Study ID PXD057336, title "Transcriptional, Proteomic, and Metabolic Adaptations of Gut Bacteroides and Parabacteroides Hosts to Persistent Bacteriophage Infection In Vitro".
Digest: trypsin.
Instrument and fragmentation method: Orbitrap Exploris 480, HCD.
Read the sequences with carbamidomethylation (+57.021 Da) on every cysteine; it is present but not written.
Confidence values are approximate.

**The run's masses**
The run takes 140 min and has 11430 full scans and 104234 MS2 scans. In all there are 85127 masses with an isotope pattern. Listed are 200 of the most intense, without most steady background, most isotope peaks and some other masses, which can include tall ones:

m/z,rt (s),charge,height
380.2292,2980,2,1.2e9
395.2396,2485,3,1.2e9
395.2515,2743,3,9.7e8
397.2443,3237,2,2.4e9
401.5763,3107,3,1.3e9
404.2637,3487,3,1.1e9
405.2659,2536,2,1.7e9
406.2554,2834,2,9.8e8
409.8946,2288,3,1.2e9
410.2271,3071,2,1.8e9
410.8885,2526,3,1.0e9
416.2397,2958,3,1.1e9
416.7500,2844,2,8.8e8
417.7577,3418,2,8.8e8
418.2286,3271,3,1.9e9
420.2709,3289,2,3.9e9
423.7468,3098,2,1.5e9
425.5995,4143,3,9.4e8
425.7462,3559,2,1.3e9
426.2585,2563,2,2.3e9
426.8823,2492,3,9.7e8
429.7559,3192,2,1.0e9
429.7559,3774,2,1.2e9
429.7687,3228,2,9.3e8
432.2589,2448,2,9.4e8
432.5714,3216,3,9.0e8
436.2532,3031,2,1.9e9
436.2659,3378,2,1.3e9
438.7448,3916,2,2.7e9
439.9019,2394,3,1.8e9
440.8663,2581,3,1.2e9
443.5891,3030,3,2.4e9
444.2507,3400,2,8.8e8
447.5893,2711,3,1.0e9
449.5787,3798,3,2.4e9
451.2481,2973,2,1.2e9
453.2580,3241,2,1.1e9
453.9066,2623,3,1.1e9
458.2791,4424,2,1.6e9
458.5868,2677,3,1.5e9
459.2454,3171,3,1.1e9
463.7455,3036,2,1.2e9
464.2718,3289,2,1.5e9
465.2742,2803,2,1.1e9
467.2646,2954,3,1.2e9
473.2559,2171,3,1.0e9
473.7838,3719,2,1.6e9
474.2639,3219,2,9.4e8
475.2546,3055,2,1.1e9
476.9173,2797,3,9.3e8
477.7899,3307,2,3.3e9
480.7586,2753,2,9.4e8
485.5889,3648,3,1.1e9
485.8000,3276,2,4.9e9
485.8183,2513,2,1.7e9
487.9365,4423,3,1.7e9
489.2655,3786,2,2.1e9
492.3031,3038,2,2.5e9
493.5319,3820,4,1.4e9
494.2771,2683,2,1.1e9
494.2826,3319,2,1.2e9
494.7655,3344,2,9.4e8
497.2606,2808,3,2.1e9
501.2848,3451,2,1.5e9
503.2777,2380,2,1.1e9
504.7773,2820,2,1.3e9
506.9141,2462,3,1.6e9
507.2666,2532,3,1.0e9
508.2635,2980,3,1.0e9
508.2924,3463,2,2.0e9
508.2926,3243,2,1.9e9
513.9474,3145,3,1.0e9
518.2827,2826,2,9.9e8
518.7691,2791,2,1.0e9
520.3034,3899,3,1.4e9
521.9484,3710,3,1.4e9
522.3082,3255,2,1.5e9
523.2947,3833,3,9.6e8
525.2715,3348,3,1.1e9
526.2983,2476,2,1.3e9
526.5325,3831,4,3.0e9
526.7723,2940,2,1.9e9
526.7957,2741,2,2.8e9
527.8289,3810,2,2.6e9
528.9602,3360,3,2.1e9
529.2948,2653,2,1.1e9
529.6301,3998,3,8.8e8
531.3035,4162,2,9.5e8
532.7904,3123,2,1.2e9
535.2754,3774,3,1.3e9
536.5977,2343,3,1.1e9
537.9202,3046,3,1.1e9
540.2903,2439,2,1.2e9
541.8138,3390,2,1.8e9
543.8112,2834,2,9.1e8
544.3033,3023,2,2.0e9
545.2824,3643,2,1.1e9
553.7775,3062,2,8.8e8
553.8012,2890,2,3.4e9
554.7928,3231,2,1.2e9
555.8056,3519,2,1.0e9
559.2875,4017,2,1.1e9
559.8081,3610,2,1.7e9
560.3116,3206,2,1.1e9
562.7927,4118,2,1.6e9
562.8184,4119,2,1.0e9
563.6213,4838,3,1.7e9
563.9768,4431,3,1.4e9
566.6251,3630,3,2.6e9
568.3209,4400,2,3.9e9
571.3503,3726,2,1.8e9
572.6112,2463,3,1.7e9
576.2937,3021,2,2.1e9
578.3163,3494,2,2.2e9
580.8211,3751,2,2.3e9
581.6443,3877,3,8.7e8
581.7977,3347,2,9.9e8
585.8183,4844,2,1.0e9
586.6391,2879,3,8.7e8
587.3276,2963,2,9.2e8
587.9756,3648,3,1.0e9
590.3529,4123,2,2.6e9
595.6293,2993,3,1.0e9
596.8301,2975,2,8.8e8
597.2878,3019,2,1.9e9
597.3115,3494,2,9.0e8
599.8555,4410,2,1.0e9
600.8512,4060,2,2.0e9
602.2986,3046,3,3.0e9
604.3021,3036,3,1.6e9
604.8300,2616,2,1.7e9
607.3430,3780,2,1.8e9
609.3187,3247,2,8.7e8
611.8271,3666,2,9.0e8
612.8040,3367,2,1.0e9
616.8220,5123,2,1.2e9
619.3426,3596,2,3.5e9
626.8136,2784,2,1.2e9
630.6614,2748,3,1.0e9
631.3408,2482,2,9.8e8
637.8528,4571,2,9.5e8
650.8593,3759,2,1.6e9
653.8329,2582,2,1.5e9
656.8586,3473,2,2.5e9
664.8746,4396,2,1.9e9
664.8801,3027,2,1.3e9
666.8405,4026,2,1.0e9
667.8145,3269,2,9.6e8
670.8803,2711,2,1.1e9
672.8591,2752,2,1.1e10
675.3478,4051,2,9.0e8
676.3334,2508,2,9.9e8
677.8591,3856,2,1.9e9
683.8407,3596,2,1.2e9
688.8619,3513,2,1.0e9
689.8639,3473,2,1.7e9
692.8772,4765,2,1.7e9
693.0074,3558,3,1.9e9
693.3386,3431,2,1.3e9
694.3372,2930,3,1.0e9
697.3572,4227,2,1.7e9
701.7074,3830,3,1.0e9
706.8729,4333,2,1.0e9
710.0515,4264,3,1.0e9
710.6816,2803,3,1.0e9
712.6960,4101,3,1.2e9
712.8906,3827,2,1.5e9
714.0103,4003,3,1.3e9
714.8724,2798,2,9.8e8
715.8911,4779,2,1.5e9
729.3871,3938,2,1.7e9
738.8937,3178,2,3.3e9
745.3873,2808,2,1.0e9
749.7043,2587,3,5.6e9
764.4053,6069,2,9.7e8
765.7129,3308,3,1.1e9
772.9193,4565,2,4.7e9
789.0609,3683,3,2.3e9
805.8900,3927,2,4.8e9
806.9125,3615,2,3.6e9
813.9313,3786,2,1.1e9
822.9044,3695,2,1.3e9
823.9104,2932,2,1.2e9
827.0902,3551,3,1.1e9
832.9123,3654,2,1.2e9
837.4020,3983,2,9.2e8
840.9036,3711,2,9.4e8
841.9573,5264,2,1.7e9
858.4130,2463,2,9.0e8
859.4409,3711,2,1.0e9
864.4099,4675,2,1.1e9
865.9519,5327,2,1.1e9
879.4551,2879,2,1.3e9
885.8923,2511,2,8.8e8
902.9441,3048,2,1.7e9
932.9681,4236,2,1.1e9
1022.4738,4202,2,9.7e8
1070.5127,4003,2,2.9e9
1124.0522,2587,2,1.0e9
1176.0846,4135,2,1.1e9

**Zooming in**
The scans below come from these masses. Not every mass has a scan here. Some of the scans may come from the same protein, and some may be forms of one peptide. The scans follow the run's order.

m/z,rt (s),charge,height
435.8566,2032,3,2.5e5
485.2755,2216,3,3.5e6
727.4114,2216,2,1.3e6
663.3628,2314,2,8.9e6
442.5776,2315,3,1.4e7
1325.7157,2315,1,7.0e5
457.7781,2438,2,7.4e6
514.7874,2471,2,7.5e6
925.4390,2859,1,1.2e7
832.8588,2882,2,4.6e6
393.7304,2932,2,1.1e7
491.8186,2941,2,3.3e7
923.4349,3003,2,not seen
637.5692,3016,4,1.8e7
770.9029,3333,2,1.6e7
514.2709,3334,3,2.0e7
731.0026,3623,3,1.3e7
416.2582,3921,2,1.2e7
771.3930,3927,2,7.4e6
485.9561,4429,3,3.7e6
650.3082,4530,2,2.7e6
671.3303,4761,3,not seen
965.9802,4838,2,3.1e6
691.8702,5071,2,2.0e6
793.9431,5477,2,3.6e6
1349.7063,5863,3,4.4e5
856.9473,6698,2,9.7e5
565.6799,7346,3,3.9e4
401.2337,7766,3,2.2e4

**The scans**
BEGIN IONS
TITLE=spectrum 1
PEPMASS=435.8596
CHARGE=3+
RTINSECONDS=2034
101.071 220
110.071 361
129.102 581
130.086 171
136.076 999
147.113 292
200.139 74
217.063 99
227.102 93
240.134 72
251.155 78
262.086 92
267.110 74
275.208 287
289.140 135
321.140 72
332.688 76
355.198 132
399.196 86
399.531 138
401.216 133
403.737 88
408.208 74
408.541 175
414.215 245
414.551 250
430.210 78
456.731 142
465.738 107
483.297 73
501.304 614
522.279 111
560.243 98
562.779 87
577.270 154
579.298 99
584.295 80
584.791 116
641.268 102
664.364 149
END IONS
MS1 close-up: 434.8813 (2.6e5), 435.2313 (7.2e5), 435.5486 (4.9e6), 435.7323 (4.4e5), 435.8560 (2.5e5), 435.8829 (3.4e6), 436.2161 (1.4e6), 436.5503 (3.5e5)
Labelled peaks: 147.113 y1 +K | 641.268 y5 | 321.140 y5++ | 129.102 y1-H2O | 130.086 y1-NH3 | 136.076 imm(Y)
Proposed sequence: YDRMVM[Oxidation]AEM[Oxidation]K
ID confidence: weak, 50%
Lower-ranked matches: something else, weak, 50%
Source protein: Glucosaminidase (D7V78_11140, A0A3L7ZMV5, Parabacteroides distasonis), if the peptide is right

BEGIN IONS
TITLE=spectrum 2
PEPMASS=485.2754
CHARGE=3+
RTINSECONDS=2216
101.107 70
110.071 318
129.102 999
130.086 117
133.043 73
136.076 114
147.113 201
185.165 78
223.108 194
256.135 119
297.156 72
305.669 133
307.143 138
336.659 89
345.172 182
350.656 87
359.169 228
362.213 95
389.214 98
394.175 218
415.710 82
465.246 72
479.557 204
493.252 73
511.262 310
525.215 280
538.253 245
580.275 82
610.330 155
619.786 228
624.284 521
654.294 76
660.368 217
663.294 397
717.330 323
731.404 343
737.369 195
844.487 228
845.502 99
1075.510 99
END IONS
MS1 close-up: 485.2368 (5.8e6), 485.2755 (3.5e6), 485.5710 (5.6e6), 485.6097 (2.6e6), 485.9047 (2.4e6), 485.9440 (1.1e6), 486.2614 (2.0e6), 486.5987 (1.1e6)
Labelled peaks: 147.113 y1 +K | 389.214 y3 +NQ | 660.368 y6 +GTI | 731.404 y7 +A | 844.487 y8 +L | 511.262 b5 | 256.135 b5++ | 610.330 b6 +V | 305.669 b6++ | 362.213 b7++ +L | 129.102 y1-H2O | 130.086 y1-NH3 | 493.252 b5-H2O | 297.156 b6-NH3++ | 101.107 a1 | 110.071 imm(H)
Proposed sequence: KTGSHVLAGTINQK
ID confidence: strong, 90%
Source protein: Cu(2+)-exporting ATPase (DWW10_17810, A0A412XZY2, Bacteroides intestinalis)
Looks chimeric with: KSYGGSHIVMSCK/3 at m/z 485.24, with 307.143 y2 | 394.175 y3 | 525.215 y4 | 580.275 b6 | 624.284 y5 | 717.330 b7 | 737.369 y6

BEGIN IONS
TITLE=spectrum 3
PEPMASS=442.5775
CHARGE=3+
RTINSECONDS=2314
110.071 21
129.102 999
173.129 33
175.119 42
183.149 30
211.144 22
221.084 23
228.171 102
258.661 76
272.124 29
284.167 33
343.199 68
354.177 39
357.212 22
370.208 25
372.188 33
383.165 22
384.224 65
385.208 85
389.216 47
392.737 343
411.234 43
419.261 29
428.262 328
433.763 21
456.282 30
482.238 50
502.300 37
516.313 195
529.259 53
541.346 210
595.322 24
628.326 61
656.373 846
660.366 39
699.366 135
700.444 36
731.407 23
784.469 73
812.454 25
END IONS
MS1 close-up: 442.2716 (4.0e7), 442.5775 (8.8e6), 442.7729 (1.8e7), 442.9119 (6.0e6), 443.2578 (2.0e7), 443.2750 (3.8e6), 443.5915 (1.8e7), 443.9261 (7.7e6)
Relative to scan 2, the neutral mass is about 128.09 Da lighter. Recurring here: that scan's y3, y6 and y7. Moved by the same mass: scan 2's b5 to 383.165 (b4 here), b6 to 482.238 (b5 here).
Labelled peaks: 389.216 y3 +NQK | 502.300 y4 +I | 660.366 y6 +GT | 731.407 y7 +A | 383.165 b4 | 482.238 b5 +V | 595.322 b6 +L | 129.102 y1-H2O | 372.188 y3-NH3 | 110.071 imm(H)
Proposed sequence: TGSHVLAGTINQK
ID confidence: strong, 90%
Source protein: Cu(2+)-exporting ATPase (DWW10_17810, A0A412XZY2, Bacteroides intestinalis)
Looks chimeric with: VKDLPGVR/2 at m/z 442.27, with 175.119 y1 | 228.171 b2 | 343.199 b3 | 428.262 y4 | 456.282 b4 | 541.346 y5 | 656.373 y6 | 784.469 y7

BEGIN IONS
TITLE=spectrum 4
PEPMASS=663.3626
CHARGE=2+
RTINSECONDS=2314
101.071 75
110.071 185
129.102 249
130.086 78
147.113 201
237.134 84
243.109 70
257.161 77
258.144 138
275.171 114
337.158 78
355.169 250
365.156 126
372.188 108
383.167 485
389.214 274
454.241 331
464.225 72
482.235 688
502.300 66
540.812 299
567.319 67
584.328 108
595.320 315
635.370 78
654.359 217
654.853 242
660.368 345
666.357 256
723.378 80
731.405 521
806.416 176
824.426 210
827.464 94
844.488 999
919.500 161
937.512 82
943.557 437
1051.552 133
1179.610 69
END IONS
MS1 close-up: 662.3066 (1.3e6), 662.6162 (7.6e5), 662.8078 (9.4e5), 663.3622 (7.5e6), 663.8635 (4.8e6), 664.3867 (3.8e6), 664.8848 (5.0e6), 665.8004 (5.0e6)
Same neutral mass as scan 3, in a different charge state and at about the same time. Recurring here: scan 3's b4, b5, b6, y3, y4, y6 and y7.
Labelled peaks: 147.113 y1 +K | 275.171 y2 +Q | 389.214 y3 +N | 502.300 y4 +I | 660.368 y6 +GT | 731.405 y7 +A | 844.488 y8 +L | 943.557 y9 +V | 540.812 y10++ +H | 584.328 y11++ +S | 383.167 b4 | 482.235 b5 +V | 595.320 b6 +L | 666.357 b7 +A | 723.378 b8 +G | 824.426 b9 +T | 937.512 b10 +I | 1051.552 b11 +N | 1179.610 b12 +Q | 129.102 y1-H2O | 130.086 y1-NH3 | 257.161 y2-H2O | 258.144 y2-NH3 | 372.188 y3-NH3 | 827.464 y8-NH3 | 365.156 b4-H2O | 464.225 b5-H2O | 806.416 b9-H2O | 919.500 b10-H2O | 454.241 a5 | 654.359 prec-H2O++ | 654.853 prec-NH3++ | 237.134 HV internal | 243.109 NQ internal | 101.071 imm(Q) | 110.071 imm(H)
Proposed sequence: TGSHVLAGTINQK
ID confidence: very strong, 99%
Source protein: Cu(2+)-exporting ATPase (DWW10_17810, A0A412XZY2, Bacteroides intestinalis)

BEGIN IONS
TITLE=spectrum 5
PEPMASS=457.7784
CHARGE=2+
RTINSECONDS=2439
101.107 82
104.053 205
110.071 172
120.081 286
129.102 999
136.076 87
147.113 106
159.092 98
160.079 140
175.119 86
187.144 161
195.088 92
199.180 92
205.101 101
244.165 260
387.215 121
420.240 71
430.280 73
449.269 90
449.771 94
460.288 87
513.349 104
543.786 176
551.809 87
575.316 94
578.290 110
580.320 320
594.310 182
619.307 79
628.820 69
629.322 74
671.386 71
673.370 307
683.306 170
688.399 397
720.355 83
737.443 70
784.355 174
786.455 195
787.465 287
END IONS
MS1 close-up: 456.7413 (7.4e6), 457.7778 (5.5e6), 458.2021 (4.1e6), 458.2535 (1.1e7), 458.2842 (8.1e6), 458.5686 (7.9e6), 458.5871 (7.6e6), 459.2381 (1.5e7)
Labelled peaks: 147.113 y1 +K | 244.165 y2 +P | 673.370 y6 | 786.455 y7 +L | 671.386 b6 | 129.102 y1-H2O | 101.107 a1 | 449.269 prec-NH3++ | 104.053 imm(M) | 449.771 prec-NH3++ isotope
Proposed sequence: KLMGLQPK
ID confidence: strong, 90%
Lower-ranked matches: KLMGIQPK, very weak, 10%
These differ only by I and L, which have the same mass.
Source protein: Cu(2+)-exporting ATPase (DWW10_17810, A0A412XZY2, Bacteroides intestinalis)

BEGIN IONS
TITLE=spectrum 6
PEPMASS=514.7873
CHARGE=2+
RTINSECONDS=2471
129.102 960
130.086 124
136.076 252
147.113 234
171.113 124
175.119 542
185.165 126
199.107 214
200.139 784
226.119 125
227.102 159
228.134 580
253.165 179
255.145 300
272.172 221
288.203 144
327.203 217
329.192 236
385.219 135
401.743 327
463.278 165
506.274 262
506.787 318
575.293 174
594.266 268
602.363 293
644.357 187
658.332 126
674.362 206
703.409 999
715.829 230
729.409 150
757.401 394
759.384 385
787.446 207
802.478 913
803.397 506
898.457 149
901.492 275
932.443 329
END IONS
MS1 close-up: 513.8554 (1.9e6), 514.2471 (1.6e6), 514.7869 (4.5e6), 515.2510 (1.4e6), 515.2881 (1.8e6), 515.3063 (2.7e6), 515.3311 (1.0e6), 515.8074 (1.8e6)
Labelled peaks: 175.119 y1 +R | 272.172 y2 +P | 644.357 y5 +CIV | 759.384 y6 +D | 385.219 b3 +IRD | 658.332 b5 +CI | 757.401 b6 +V | 255.145 y2-NH3 | 898.457 y7-NH3 | 253.165 b2-NH3 | 729.409 a6 | 506.274 prec-NH3++
Proposed sequence: IRDCIVPR
ID confidence: strong, 90%
Lower-ranked matches: LRDCIVPR, very weak, 10%
These differ only by I and L, which have the same mass.
Source protein: Hemolysin C (tlyC, A0A6N2XCH3, Bacteroides intestinalis)
Looks chimeric with: KNIVAGNWK/2 at m/z 515.30, with 147.113 y1 | 575.293 y5 | 674.362 y6 | 787.446 y7 | 901.492 y8

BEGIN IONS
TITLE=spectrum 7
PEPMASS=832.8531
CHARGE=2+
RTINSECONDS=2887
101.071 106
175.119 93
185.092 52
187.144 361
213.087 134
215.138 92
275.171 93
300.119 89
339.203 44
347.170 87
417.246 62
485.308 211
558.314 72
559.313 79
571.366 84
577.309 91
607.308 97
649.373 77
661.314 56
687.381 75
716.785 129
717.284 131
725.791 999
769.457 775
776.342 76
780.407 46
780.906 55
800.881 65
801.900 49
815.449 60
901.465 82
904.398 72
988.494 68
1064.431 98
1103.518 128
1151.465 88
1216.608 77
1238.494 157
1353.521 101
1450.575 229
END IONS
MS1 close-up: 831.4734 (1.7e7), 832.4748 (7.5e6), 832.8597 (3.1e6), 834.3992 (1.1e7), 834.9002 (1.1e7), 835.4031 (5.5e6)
Labelled peaks: 175.119 y1 +R | 417.246 y3 +LE | 661.314 y5 +ED | 776.342 y6 +D | 904.398 y7 +Q | 1064.431 y8 +C | 1151.465 y9 +S | 1238.494 y10 +S | 1353.521 y11 +D | 1450.575 y12 +P | 725.791 y12++ | 215.138 b2 +TL | 716.785 y12-H2O++ | 717.284 y12-NH3++ | 187.144 a2 | 185.092 PD-CO internal | 213.087 PD internal | 300.119 PDS internal | 101.071 imm(Q)
Proposed sequence: TLPDSSCQDEDLER
ID confidence: strong, 90%
Source protein: histidine kinase (luxQ_9, A0A6N2V1T1, Bacteroides intestinalis)

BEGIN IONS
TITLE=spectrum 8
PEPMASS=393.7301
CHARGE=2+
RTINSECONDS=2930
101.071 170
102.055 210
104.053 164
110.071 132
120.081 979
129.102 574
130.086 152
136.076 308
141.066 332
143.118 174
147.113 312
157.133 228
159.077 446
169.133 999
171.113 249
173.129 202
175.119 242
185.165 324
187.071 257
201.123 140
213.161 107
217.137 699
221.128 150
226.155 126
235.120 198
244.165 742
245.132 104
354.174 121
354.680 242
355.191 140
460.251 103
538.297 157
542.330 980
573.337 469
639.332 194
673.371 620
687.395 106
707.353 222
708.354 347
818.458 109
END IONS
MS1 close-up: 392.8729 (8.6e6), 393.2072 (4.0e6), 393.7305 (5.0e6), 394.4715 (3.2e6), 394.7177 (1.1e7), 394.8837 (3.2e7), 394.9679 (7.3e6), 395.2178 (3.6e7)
Relative to scan 5, the neutral mass is about 128.10 Da lighter. The peaks in common include scan 5's y1, y2 and y6.
Labelled peaks: 147.113 y1 +K | 244.165 y2 +P | 542.330 y5 +GLQ | 673.371 y6 +M | 245.132 b2 +LM | 129.102 y1-H2O | 130.086 y1-NH3 | 226.155 y2-H2O | 217.137 a2 | 101.071 imm(Q) | 104.053 imm(M)
Proposed sequence: LMGLQPK
ID confidence: strong, 90%
Lower-ranked matches: LMGIQPK, very weak, 10%
These differ only by I and L, which have the same mass.
Source protein: Cu(2+)-exporting ATPase (DWW10_17810, A0A412XZY2, Bacteroides intestinalis)

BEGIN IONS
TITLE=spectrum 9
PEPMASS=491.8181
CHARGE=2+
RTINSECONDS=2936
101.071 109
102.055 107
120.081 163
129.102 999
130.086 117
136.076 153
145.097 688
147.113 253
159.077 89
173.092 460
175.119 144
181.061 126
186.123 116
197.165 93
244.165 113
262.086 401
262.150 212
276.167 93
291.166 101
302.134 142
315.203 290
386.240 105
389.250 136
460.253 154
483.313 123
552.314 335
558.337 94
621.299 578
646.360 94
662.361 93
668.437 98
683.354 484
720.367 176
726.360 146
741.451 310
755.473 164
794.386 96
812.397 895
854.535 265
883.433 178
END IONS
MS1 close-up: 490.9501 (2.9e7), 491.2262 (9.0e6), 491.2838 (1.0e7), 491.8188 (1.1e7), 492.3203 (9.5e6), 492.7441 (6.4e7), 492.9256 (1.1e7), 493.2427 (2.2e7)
Labelled peaks: 147.113 y1 +K | 315.203 y3 +PA | 386.240 y4 +A | 741.451 y7 +ELL | 854.535 y8 +I | 668.437 b6 | 129.102 y1-H2O | 130.086 y1-NH3 | 102.055 imm(E)
Proposed sequence: KIELLAPAK
ID confidence: very strong, 99%
Source protein: U32 family peptidase (DWZ95_16615, A0A415N4Z3, Bacteroides intestinalis)
Looks chimeric with: TAEMYLTR/2 at m/z 492.74, with 173.092 b2 | 175.119 y1 | 276.167 y2 | 302.134 b3 | 389.250 y3 | 552.314 y4 | 683.354 y5 | 812.397 y6 | 883.433 y7

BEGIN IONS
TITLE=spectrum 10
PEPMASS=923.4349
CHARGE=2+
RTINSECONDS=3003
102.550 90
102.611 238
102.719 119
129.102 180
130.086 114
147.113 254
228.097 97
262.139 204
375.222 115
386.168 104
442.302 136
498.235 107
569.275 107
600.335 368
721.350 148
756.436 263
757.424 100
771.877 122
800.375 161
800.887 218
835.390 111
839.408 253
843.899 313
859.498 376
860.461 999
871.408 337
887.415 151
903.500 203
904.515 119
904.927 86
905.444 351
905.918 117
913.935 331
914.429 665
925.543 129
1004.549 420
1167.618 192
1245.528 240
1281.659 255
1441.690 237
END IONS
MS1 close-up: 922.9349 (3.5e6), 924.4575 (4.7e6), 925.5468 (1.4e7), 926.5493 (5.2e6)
Labelled peaks: 147.113 y1 +K | 262.139 y2 +D | 375.222 y3 +L | 600.335 y5 +PQ | 756.436 y6 +R | 903.500 y7 +F | 1004.549 y8 +T | 1167.618 y9 +Y | 1281.659 y10 +N | 1441.690 y11 +C | 721.350 y11++ | 771.877 y12++ +T | 800.375 y13++ +G | 843.899 y14++ +S | 887.415 y15++ +S | 1245.528 b11 | 129.102 y1-H2O | 130.086 y1-NH3 | 835.390 y14-NH3++ | 228.097 b3-H2O | 386.168 b5-H2O | 913.935 prec-H2O++ | 914.429 prec-NH3++
Proposed sequence: ASSGTCNYTFRPQLDK at M+1
ID confidence: very strong, 99%
Source protein: U32 family peptidase (DWZ95_16615, A0A415N4Z3, Bacteroides intestinalis)

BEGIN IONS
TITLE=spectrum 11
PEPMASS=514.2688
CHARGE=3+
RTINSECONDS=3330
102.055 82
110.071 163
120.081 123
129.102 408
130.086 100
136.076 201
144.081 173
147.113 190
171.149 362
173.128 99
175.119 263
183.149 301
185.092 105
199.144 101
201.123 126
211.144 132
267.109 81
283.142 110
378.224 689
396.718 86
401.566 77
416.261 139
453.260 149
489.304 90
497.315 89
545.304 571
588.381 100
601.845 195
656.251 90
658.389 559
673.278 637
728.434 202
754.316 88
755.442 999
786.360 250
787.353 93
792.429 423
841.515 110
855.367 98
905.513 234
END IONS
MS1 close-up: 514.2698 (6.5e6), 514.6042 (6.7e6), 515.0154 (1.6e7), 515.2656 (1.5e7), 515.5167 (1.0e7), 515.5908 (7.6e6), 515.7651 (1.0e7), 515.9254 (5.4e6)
Labelled peaks: 175.119 y1 +R | 416.261 y3 +QL | 545.304 y4 +E | 658.389 y5 +L | 755.442 y6 +P | 378.224 y6++ | 673.278 b6 | 786.360 b7 +I | 283.142 b3-NH3 | 656.251 b6-NH3 | 183.149 IP-CO internal | 211.144 IP internal | 102.055 imm(E)
Proposed sequence: NGKEEDIPLEQLR
ID confidence: very strong, 99%
Source protein: Cu(2+)-exporting ATPase (DWW10_17810, A0A412XZY2, Bacteroides intestinalis)
Looks chimeric with: VVEHECTPSILGM[Oxidation]VDKVK/4 at m/z 515.01, with 147.113 y1 | 199.144 b2 | 489.304 y4 | 754.316 b6 | 792.429 y7 | 855.367 b7 | 905.513 y8

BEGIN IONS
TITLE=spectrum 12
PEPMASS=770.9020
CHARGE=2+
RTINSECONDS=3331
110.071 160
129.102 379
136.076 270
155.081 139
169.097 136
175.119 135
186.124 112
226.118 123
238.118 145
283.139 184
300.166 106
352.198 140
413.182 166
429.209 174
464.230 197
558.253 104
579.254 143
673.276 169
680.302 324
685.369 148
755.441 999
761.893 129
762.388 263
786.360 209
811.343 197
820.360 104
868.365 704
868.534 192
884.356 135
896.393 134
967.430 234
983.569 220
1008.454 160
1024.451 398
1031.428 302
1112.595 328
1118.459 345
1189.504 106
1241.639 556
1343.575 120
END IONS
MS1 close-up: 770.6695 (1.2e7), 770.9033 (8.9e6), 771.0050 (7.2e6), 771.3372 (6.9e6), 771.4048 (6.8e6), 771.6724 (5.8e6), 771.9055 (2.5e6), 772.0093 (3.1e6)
The same neutral mass as scan 11, at another charge and at about the same time. Recurring here: scan 11's b6, b7, y1 and y6.
Labelled peaks: 175.119 y1 +R | 755.441 y6 | 1112.595 y9 +EDI | 1241.639 y10 +E | 685.369 y11++ +K | 300.166 b3 +NGK | 429.209 b4 +E | 558.253 b5 +E | 673.276 b6 +D | 786.360 b7 +I | 283.139 b3-NH3 | 761.893 prec-H2O++ | 762.388 prec-NH3++ | 186.124 GK internal
Proposed sequence: NGKEEDIPLEQLR
ID confidence: very strong, 99%
Source protein: Cu(2+)-exporting ATPase (DWW10_17810, A0A412XZY2, Bacteroides intestinalis)
Looks chimeric with: TLHPDNM[Oxidation]AAGPASYGMTDTMGR/3 at m/z 770.67, with 352.198 b3 | 464.230 y4 | 579.254 y5 | 680.302 y6 | 811.343 y7 | 868.365 y8 | 896.393 b8 | 967.430 b9 | 1024.451 b10 | 1031.428 y9 | 1118.459 y10 | 1189.504 y11 | 1343.575 y13

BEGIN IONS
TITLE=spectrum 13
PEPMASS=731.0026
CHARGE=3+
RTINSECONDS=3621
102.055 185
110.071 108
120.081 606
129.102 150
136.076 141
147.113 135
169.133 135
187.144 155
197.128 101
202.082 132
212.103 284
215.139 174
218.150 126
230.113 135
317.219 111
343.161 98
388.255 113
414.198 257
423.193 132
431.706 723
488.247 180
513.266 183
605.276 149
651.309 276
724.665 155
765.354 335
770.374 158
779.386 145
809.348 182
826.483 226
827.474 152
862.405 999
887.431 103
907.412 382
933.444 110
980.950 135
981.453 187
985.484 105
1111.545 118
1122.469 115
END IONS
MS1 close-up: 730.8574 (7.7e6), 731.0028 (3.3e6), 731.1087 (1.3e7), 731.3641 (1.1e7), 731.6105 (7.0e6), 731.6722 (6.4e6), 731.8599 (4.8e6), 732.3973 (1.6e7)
Labelled peaks: 147.113 y1 +K | 1122.469 y10 | 809.348 y14++ | 907.412 y16++ +PV | 605.276 y16+++ | 980.950 y17++ +F | 230.113 b2 +QT | 129.102 y1-H2O | 212.103 b2-H2O | 724.665 prec-H2O+++ | 343.161 NVE internal | 102.055 imm(E) | 110.071 imm(H) | 120.081 imm(F) | 981.453 y17++ isotope
Proposed sequence: QTFPVLNMHCAGCANNVEK at M+1
ID confidence: strong, 90%
Source protein: Cu(2+)-exporting ATPase (DWW10_17810, A0A412XZY2, Bacteroides intestinalis)

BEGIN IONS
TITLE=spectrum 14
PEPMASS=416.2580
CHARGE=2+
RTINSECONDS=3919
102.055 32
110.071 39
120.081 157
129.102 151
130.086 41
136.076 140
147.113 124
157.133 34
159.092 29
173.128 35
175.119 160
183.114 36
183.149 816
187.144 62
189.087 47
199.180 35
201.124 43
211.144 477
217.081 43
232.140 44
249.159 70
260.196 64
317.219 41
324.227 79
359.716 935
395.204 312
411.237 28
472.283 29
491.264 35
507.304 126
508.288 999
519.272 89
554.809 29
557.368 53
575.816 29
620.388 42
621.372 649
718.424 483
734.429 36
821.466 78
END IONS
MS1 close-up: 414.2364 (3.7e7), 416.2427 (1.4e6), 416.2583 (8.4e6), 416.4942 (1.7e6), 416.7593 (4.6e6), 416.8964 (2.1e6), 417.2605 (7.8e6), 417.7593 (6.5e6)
Labelled peaks: 175.119 y1 +R | 395.204 y3 +GY | 508.288 y4 +L | 621.372 y5 +I | 718.424 y6 +P | 359.716 y6++ | 211.144 b2 +LP | 324.227 b3 +I | 491.264 y4-NH3 | 183.149 a2 | 136.076 imm(Y)
Proposed sequence: LPILGYR
ID confidence: moderate, 70%
Lower-ranked matches: IPIIGYR, very weak, 25%
These differ only by I and L, which have the same mass.
Source protein: Phosphoribosyl 1,2-cyclic phosphodiesterase (phnP, A0A6N2W0W4, Bacteroides intestinalis)

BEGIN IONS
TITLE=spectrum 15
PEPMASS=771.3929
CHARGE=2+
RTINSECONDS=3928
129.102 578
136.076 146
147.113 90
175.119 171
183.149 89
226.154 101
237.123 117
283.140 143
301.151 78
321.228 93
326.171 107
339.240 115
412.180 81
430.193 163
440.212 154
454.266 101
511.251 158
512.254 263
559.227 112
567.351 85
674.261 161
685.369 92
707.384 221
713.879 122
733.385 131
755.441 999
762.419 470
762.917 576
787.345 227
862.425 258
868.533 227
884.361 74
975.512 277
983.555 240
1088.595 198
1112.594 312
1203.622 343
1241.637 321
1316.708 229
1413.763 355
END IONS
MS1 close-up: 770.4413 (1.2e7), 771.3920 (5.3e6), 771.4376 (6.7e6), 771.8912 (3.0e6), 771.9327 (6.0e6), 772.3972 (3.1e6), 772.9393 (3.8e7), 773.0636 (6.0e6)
Relative to scan 12, the neutral mass is about 0.98 Da heavier. Shared peaks include that scan's y1, y6, y9, y10 and y11++. Moved by the same mass: that scan's b3 to 301.151, b4 to 430.193, b6 to 674.261, b7 to 787.345.
Labelled peaks: 175.119 y1 +R | 755.441 y6 | 868.533 y7 +I | 983.555 y8 +D | 1112.594 y9 +E | 1241.637 y10 +E | 685.369 y11++ +K | 713.879 y12++ +G | 301.151 b3 +N[Deamidated]GK | 430.193 b4 +E | 674.261 b6 +ED | 787.345 b7 +I | 283.140 b3-H2O | 412.180 b4-H2O | 326.171 DIP internal
Proposed sequence: N[Deamidated]GKEEDIPLEQLR
ID confidence: very strong, 99%
Source protein: Cu(2+)-exporting ATPase (DWW10_17810, A0A412XZY2, Bacteroides intestinalis)

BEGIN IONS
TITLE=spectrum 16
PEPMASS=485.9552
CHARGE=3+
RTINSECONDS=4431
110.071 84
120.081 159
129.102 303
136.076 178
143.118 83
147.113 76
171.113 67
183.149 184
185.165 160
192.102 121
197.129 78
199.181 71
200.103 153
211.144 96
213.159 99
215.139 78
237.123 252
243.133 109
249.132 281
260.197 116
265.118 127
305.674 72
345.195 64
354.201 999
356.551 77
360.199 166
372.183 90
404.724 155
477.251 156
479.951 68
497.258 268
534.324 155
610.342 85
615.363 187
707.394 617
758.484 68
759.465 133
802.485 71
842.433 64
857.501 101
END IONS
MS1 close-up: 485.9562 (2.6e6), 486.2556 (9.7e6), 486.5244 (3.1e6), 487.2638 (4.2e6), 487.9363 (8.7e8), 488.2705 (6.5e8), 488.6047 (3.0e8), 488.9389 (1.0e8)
Labelled peaks: 615.363 y5 | 857.501 y8 +GGK | 534.324 y10++ +PI | 356.551 y10+++ | 479.951 prec-H2O+++ | 120.081 imm(F)
Proposed sequence: QFLPIGGKPVLMR
ID confidence: strong, 90%
Source protein: 2-C-methyl-D-erythritol 4-phosphate cytidylyltransferase (ispD, A0A414LFS2, Bacteroides intestinalis)

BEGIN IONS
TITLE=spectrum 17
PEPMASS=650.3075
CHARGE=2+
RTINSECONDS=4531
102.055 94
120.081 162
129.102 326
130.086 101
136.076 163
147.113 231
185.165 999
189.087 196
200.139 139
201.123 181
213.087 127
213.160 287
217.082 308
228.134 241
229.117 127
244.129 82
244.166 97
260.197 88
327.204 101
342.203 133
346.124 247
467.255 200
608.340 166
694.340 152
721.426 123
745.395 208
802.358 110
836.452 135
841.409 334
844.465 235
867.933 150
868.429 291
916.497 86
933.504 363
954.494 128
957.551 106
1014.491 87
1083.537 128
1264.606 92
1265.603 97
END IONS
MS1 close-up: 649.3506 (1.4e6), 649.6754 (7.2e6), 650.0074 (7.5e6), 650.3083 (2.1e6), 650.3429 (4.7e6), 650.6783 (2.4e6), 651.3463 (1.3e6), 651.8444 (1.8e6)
Labelled peaks: 147.113 y1 +K | 244.166 y2 +P | 694.340 y6 | 841.409 y7 +F | 954.494 y8 +I | 1083.537 y9 +E | 217.082 b2 +SE | 346.124 b3 +E | 129.102 y1-H2O | 130.086 y1-NH3 | 327.204 y3-H2O | 189.087 a2 | 102.055 imm(E) | 120.081 imm(F)
Proposed sequence: SEEIFSFDTPK
ID confidence: very strong, 99%
Source protein: U32 family peptidase (DWZ95_16615, A0A415N4Z3, Bacteroides intestinalis)
Looks chimeric with: VINLDKDSEPDIYNAIK/3 at m/z 649.67, with 213.160 b2 | 260.197 y2 | 608.340 y5 | 721.426 y6 | 836.452 y7 | 933.504 y8 | 1264.606 y11

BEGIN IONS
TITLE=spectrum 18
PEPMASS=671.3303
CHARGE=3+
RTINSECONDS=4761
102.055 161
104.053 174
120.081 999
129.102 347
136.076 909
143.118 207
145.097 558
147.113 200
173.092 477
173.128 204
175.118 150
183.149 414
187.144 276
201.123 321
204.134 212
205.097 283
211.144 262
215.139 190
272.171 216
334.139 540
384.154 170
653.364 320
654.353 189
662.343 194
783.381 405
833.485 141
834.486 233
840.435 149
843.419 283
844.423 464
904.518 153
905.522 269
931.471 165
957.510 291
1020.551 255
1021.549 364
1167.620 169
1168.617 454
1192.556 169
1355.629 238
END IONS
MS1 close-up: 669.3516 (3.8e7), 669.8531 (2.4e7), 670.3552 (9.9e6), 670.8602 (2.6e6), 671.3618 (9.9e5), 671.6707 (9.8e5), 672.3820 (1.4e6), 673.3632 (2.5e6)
Labelled peaks: 175.118 y1 +R | 1192.556 y10 | 1355.629 y11 +Y | 783.381 y13++ +PI | 205.097 b2 +FG | 334.139 b3 +E | 844.423 y7-NH3 | 102.055 imm(E) | 120.081 imm(F) | 136.076 imm(Y)
Proposed sequence: FGEIPIYSDEYTATHLR
ID confidence: strong, 90%
Source protein: Phosphoribosyl 1,2-cyclic phosphodiesterase (phnP, A0A6N2W0W4, Bacteroides intestinalis)

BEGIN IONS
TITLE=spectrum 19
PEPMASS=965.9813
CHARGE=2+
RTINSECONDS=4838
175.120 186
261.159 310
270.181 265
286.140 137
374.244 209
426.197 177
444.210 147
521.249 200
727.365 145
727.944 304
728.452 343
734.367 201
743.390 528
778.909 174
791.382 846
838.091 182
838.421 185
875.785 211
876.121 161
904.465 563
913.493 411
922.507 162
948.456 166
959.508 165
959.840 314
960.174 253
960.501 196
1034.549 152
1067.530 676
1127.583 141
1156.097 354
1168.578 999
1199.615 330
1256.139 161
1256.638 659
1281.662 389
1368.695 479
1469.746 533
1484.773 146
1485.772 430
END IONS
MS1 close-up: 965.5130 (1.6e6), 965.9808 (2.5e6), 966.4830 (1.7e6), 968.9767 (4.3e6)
Labelled peaks: 175.120 y1 +R | 521.249 y4 +MNT | 734.367 y6 +NV | 791.382 y7 +G | 904.465 y8 +L | 1067.530 y9 +Y | 1168.578 y10 +T | 1281.662 y11 +L | 1368.695 y12 +S | 1469.746 y13 +T | 286.140 b3-H2O | 444.210 b5-H2O
Proposed sequence: TTTSATSLTYLGNVMNTR
ID confidence: very strong, 99%
Source protein: U32 family peptidase (DWZ95_16615, A0A415N4Z3, Bacteroides intestinalis)

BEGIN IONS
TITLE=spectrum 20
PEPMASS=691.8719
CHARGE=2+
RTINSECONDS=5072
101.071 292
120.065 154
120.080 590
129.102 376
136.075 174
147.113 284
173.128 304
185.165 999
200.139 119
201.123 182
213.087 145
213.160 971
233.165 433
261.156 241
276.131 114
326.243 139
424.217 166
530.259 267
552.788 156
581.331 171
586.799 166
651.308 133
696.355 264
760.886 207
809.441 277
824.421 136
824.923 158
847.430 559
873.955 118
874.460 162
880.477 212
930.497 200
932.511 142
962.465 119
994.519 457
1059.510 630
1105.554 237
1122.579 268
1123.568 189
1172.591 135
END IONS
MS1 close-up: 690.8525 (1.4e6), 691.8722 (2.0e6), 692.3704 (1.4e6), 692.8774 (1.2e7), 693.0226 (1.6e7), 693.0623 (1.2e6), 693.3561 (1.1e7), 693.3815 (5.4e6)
Labelled peaks: 147.113 y1 +K | 581.331 y5 | 696.355 y6 +D | 809.441 y7 +L | 880.477 y8 +A | 994.519 y9 +N | 1122.579 y10 +Q | 129.102 y1-H2O | 1105.554 y10-NH3 | 552.788 y10-H2O++ | 233.165 a2 | 101.071 imm(Q) | 120.080 imm(F)
Proposed sequence: IFQNALDFSSIK
ID confidence: very strong, 99%
Source protein: Hemolysin C (tlyC, A0A6N2XCH3, Bacteroides intestinalis)

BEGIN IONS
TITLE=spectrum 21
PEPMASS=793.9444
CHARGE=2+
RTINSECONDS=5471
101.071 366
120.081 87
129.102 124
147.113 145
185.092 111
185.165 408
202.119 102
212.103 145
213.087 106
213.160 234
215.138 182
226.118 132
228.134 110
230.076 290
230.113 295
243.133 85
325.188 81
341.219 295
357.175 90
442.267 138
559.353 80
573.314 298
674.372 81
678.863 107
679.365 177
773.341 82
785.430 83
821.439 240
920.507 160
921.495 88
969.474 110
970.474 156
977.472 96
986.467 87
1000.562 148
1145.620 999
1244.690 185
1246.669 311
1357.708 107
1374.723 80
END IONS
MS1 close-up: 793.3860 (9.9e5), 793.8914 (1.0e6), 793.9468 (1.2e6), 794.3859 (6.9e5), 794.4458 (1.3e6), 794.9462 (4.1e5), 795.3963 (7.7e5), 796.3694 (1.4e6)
Labelled peaks: 147.113 y1 +K | 674.372 y6 | 821.439 y7 +F | 920.507 y8 +V | 1145.620 y10 +PQ | 573.314 y10++ | 1246.669 y11 +T | 1374.723 y12 +Q | 213.160 b2 +LV | 341.219 b3 +Q | 442.267 b4 +T | 129.102 y1-H2O | 1357.708 y12-NH3 | 678.863 y12-H2O++ | 185.165 a2 | 785.430 prec-NH3++ | 202.119 QT-CO internal | 212.103 QT-H2O internal | 226.118 PQ internal | 228.134 VQ internal | 230.113 QT internal | 325.188 PQV internal | 101.071 imm(Q) | 120.081 imm(F) | 679.365 y12-H2O++ isotope
Proposed sequence: LVQTPQVFDADLLK
ID confidence: very strong, 99%
Source protein: 2-C-methyl-D-erythritol 4-phosphate cytidylyltransferase (ispD, A0A414LFS2, Bacteroides intestinalis)

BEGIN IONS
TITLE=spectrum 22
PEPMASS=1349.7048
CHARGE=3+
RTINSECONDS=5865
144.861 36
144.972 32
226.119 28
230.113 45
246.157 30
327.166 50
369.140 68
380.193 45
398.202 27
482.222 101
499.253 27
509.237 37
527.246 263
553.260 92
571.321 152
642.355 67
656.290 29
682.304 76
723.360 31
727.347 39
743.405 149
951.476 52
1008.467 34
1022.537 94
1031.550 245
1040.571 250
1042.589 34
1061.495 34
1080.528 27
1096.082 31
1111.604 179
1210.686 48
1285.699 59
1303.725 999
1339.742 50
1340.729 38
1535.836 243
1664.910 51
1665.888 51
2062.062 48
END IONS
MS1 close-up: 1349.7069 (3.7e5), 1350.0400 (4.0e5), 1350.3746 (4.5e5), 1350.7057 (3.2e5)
Labelled peaks: none made
Proposed sequence: unassigned

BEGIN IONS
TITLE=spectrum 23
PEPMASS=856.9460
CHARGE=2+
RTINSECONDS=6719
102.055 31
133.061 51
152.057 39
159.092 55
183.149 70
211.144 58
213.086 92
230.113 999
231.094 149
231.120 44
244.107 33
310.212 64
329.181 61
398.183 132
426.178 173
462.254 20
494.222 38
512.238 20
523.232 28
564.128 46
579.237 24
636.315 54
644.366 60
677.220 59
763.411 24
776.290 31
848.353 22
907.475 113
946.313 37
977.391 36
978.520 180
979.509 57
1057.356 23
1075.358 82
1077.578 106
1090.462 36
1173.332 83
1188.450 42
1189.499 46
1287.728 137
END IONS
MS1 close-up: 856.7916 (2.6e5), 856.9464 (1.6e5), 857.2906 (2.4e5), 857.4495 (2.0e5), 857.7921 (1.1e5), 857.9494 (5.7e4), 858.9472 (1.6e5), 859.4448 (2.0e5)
Labelled peaks: none made
Proposed sequence: none found

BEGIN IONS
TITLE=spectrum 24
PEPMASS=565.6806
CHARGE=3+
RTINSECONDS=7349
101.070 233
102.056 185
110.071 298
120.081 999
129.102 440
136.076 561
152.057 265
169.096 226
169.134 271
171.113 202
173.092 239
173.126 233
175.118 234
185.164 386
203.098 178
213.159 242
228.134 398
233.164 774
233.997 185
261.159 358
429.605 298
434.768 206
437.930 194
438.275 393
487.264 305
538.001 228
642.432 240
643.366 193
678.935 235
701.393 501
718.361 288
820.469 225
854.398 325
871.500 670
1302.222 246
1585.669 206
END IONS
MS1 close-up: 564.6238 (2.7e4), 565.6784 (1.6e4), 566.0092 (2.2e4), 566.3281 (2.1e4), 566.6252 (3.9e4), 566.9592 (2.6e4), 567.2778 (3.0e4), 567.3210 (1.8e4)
Labelled peaks: none made
Proposed sequence: unidentified

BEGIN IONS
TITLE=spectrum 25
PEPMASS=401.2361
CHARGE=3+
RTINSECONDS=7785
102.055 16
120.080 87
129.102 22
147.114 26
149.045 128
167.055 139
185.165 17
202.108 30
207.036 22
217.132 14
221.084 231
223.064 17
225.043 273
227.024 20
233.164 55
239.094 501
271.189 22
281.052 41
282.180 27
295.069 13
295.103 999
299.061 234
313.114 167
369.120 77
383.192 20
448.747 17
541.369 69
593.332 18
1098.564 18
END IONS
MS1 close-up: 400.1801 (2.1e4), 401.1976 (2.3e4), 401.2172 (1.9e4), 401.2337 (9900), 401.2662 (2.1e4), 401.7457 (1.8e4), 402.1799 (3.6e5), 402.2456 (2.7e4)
Labelled peaks: none made
Proposed sequence: no reliable match

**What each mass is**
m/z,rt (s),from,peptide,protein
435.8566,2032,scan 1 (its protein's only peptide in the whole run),YDRMVM[Oxidation]AEM[Oxidation]K (uncertain),"Glucosaminidase (A0A3L7ZMV5), if the peptide is right (rests on one peptide)"
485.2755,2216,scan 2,KTGSHVLAGTINQK,Cu(2+)-exporting ATPase (A0A412XZY2)
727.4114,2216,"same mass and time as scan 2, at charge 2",KTGSHVLAGTINQK,Cu(2+)-exporting ATPase (A0A412XZY2)
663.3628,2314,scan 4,TGSHVLAGTINQK,Cu(2+)-exporting ATPase (A0A412XZY2)
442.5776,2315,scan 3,TGSHVLAGTINQK,Cu(2+)-exporting ATPase (A0A412XZY2)
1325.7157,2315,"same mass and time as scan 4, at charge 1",TGSHVLAGTINQK,Cu(2+)-exporting ATPase (A0A412XZY2)
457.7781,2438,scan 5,KLMGLQPK,Cu(2+)-exporting ATPase (A0A412XZY2)
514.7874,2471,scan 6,IRDCIVPR,tlyC
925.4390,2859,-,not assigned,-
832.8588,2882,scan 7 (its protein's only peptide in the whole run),TLPDSSCQDEDLER,histidine kinase (A0A6N2V1T1) (rests on one peptide)
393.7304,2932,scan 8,LMGLQPK,Cu(2+)-exporting ATPase (A0A412XZY2)
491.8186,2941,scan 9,KIELLAPAK,U32 family peptidase (A0A415N4Z3)
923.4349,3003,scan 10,ASSGTCNYTFRPQLDK at M+1,U32 family peptidase (A0A415N4Z3)
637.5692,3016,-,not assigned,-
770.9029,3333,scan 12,NGKEEDIPLEQLR,Cu(2+)-exporting ATPase (A0A412XZY2)
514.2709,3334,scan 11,NGKEEDIPLEQLR,Cu(2+)-exporting ATPase (A0A412XZY2)
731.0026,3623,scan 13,QTFPVLNMHCAGCANNVEK at M+1,Cu(2+)-exporting ATPase (A0A412XZY2)
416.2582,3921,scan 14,LPILGYR (I or L uncertain),phnP
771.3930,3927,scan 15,N[Deamidated]GKEEDIPLEQLR,Cu(2+)-exporting ATPase (A0A412XZY2)
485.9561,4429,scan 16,QFLPIGGKPVLMR,ispD
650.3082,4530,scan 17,SEEIFSFDTPK,U32 family peptidase (A0A415N4Z3)
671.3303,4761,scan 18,FGEIPIYSDEYTATHLR,phnP
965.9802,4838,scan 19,TTTSATSLTYLGNVMNTR,U32 family peptidase (A0A415N4Z3)
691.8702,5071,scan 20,IFQNALDFSSIK,tlyC
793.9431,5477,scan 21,LVQTPQVFDADLLK,ispD
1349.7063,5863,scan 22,not assigned,-
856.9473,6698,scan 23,not assigned,-
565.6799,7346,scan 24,not assigned,-
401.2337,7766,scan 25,not assigned,-

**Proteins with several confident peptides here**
- Scans 2, 3, 4, 5, 8, 11, 12, 13 and 15: 6 peptides of Cu(2+)-exporting ATPase (DWW10_17810, A0A412XZY2, Bacteroides intestinalis). These scans cover residues 7-25, 219-226, 233-245 and 286-299 of its 735 residues.
- Scans 6 and 20: 2 peptides of Hemolysin C (tlyC, A0A6N2XCH3, Bacteroides intestinalis). These scans cover residues 198-217 of its 418 residues.
- Scans 9, 10, 17 and 19: 4 peptides of U32 family peptidase (DWZ95_16615, A0A415N4Z3, Bacteroides intestinalis). These scans cover residues 6-14, 275-290, 305-315 and 534-551 of its 632 residues.
- Scans 14 and 18: 2 peptides of Phosphoribosyl 1,2-cyclic phosphodiesterase (phnP, A0A6N2W0W4, Bacteroides intestinalis). These scans cover residues 93-109 and 155-161 of its 254 residues.
- Scans 16 and 21: 2 peptides of 2-C-methyl-D-erythritol 4-phosphate cytidylyltransferase (ispD, A0A414LFS2, Bacteroides intestinalis). These scans cover residues 23-35 and 156-169 of its 224 residues.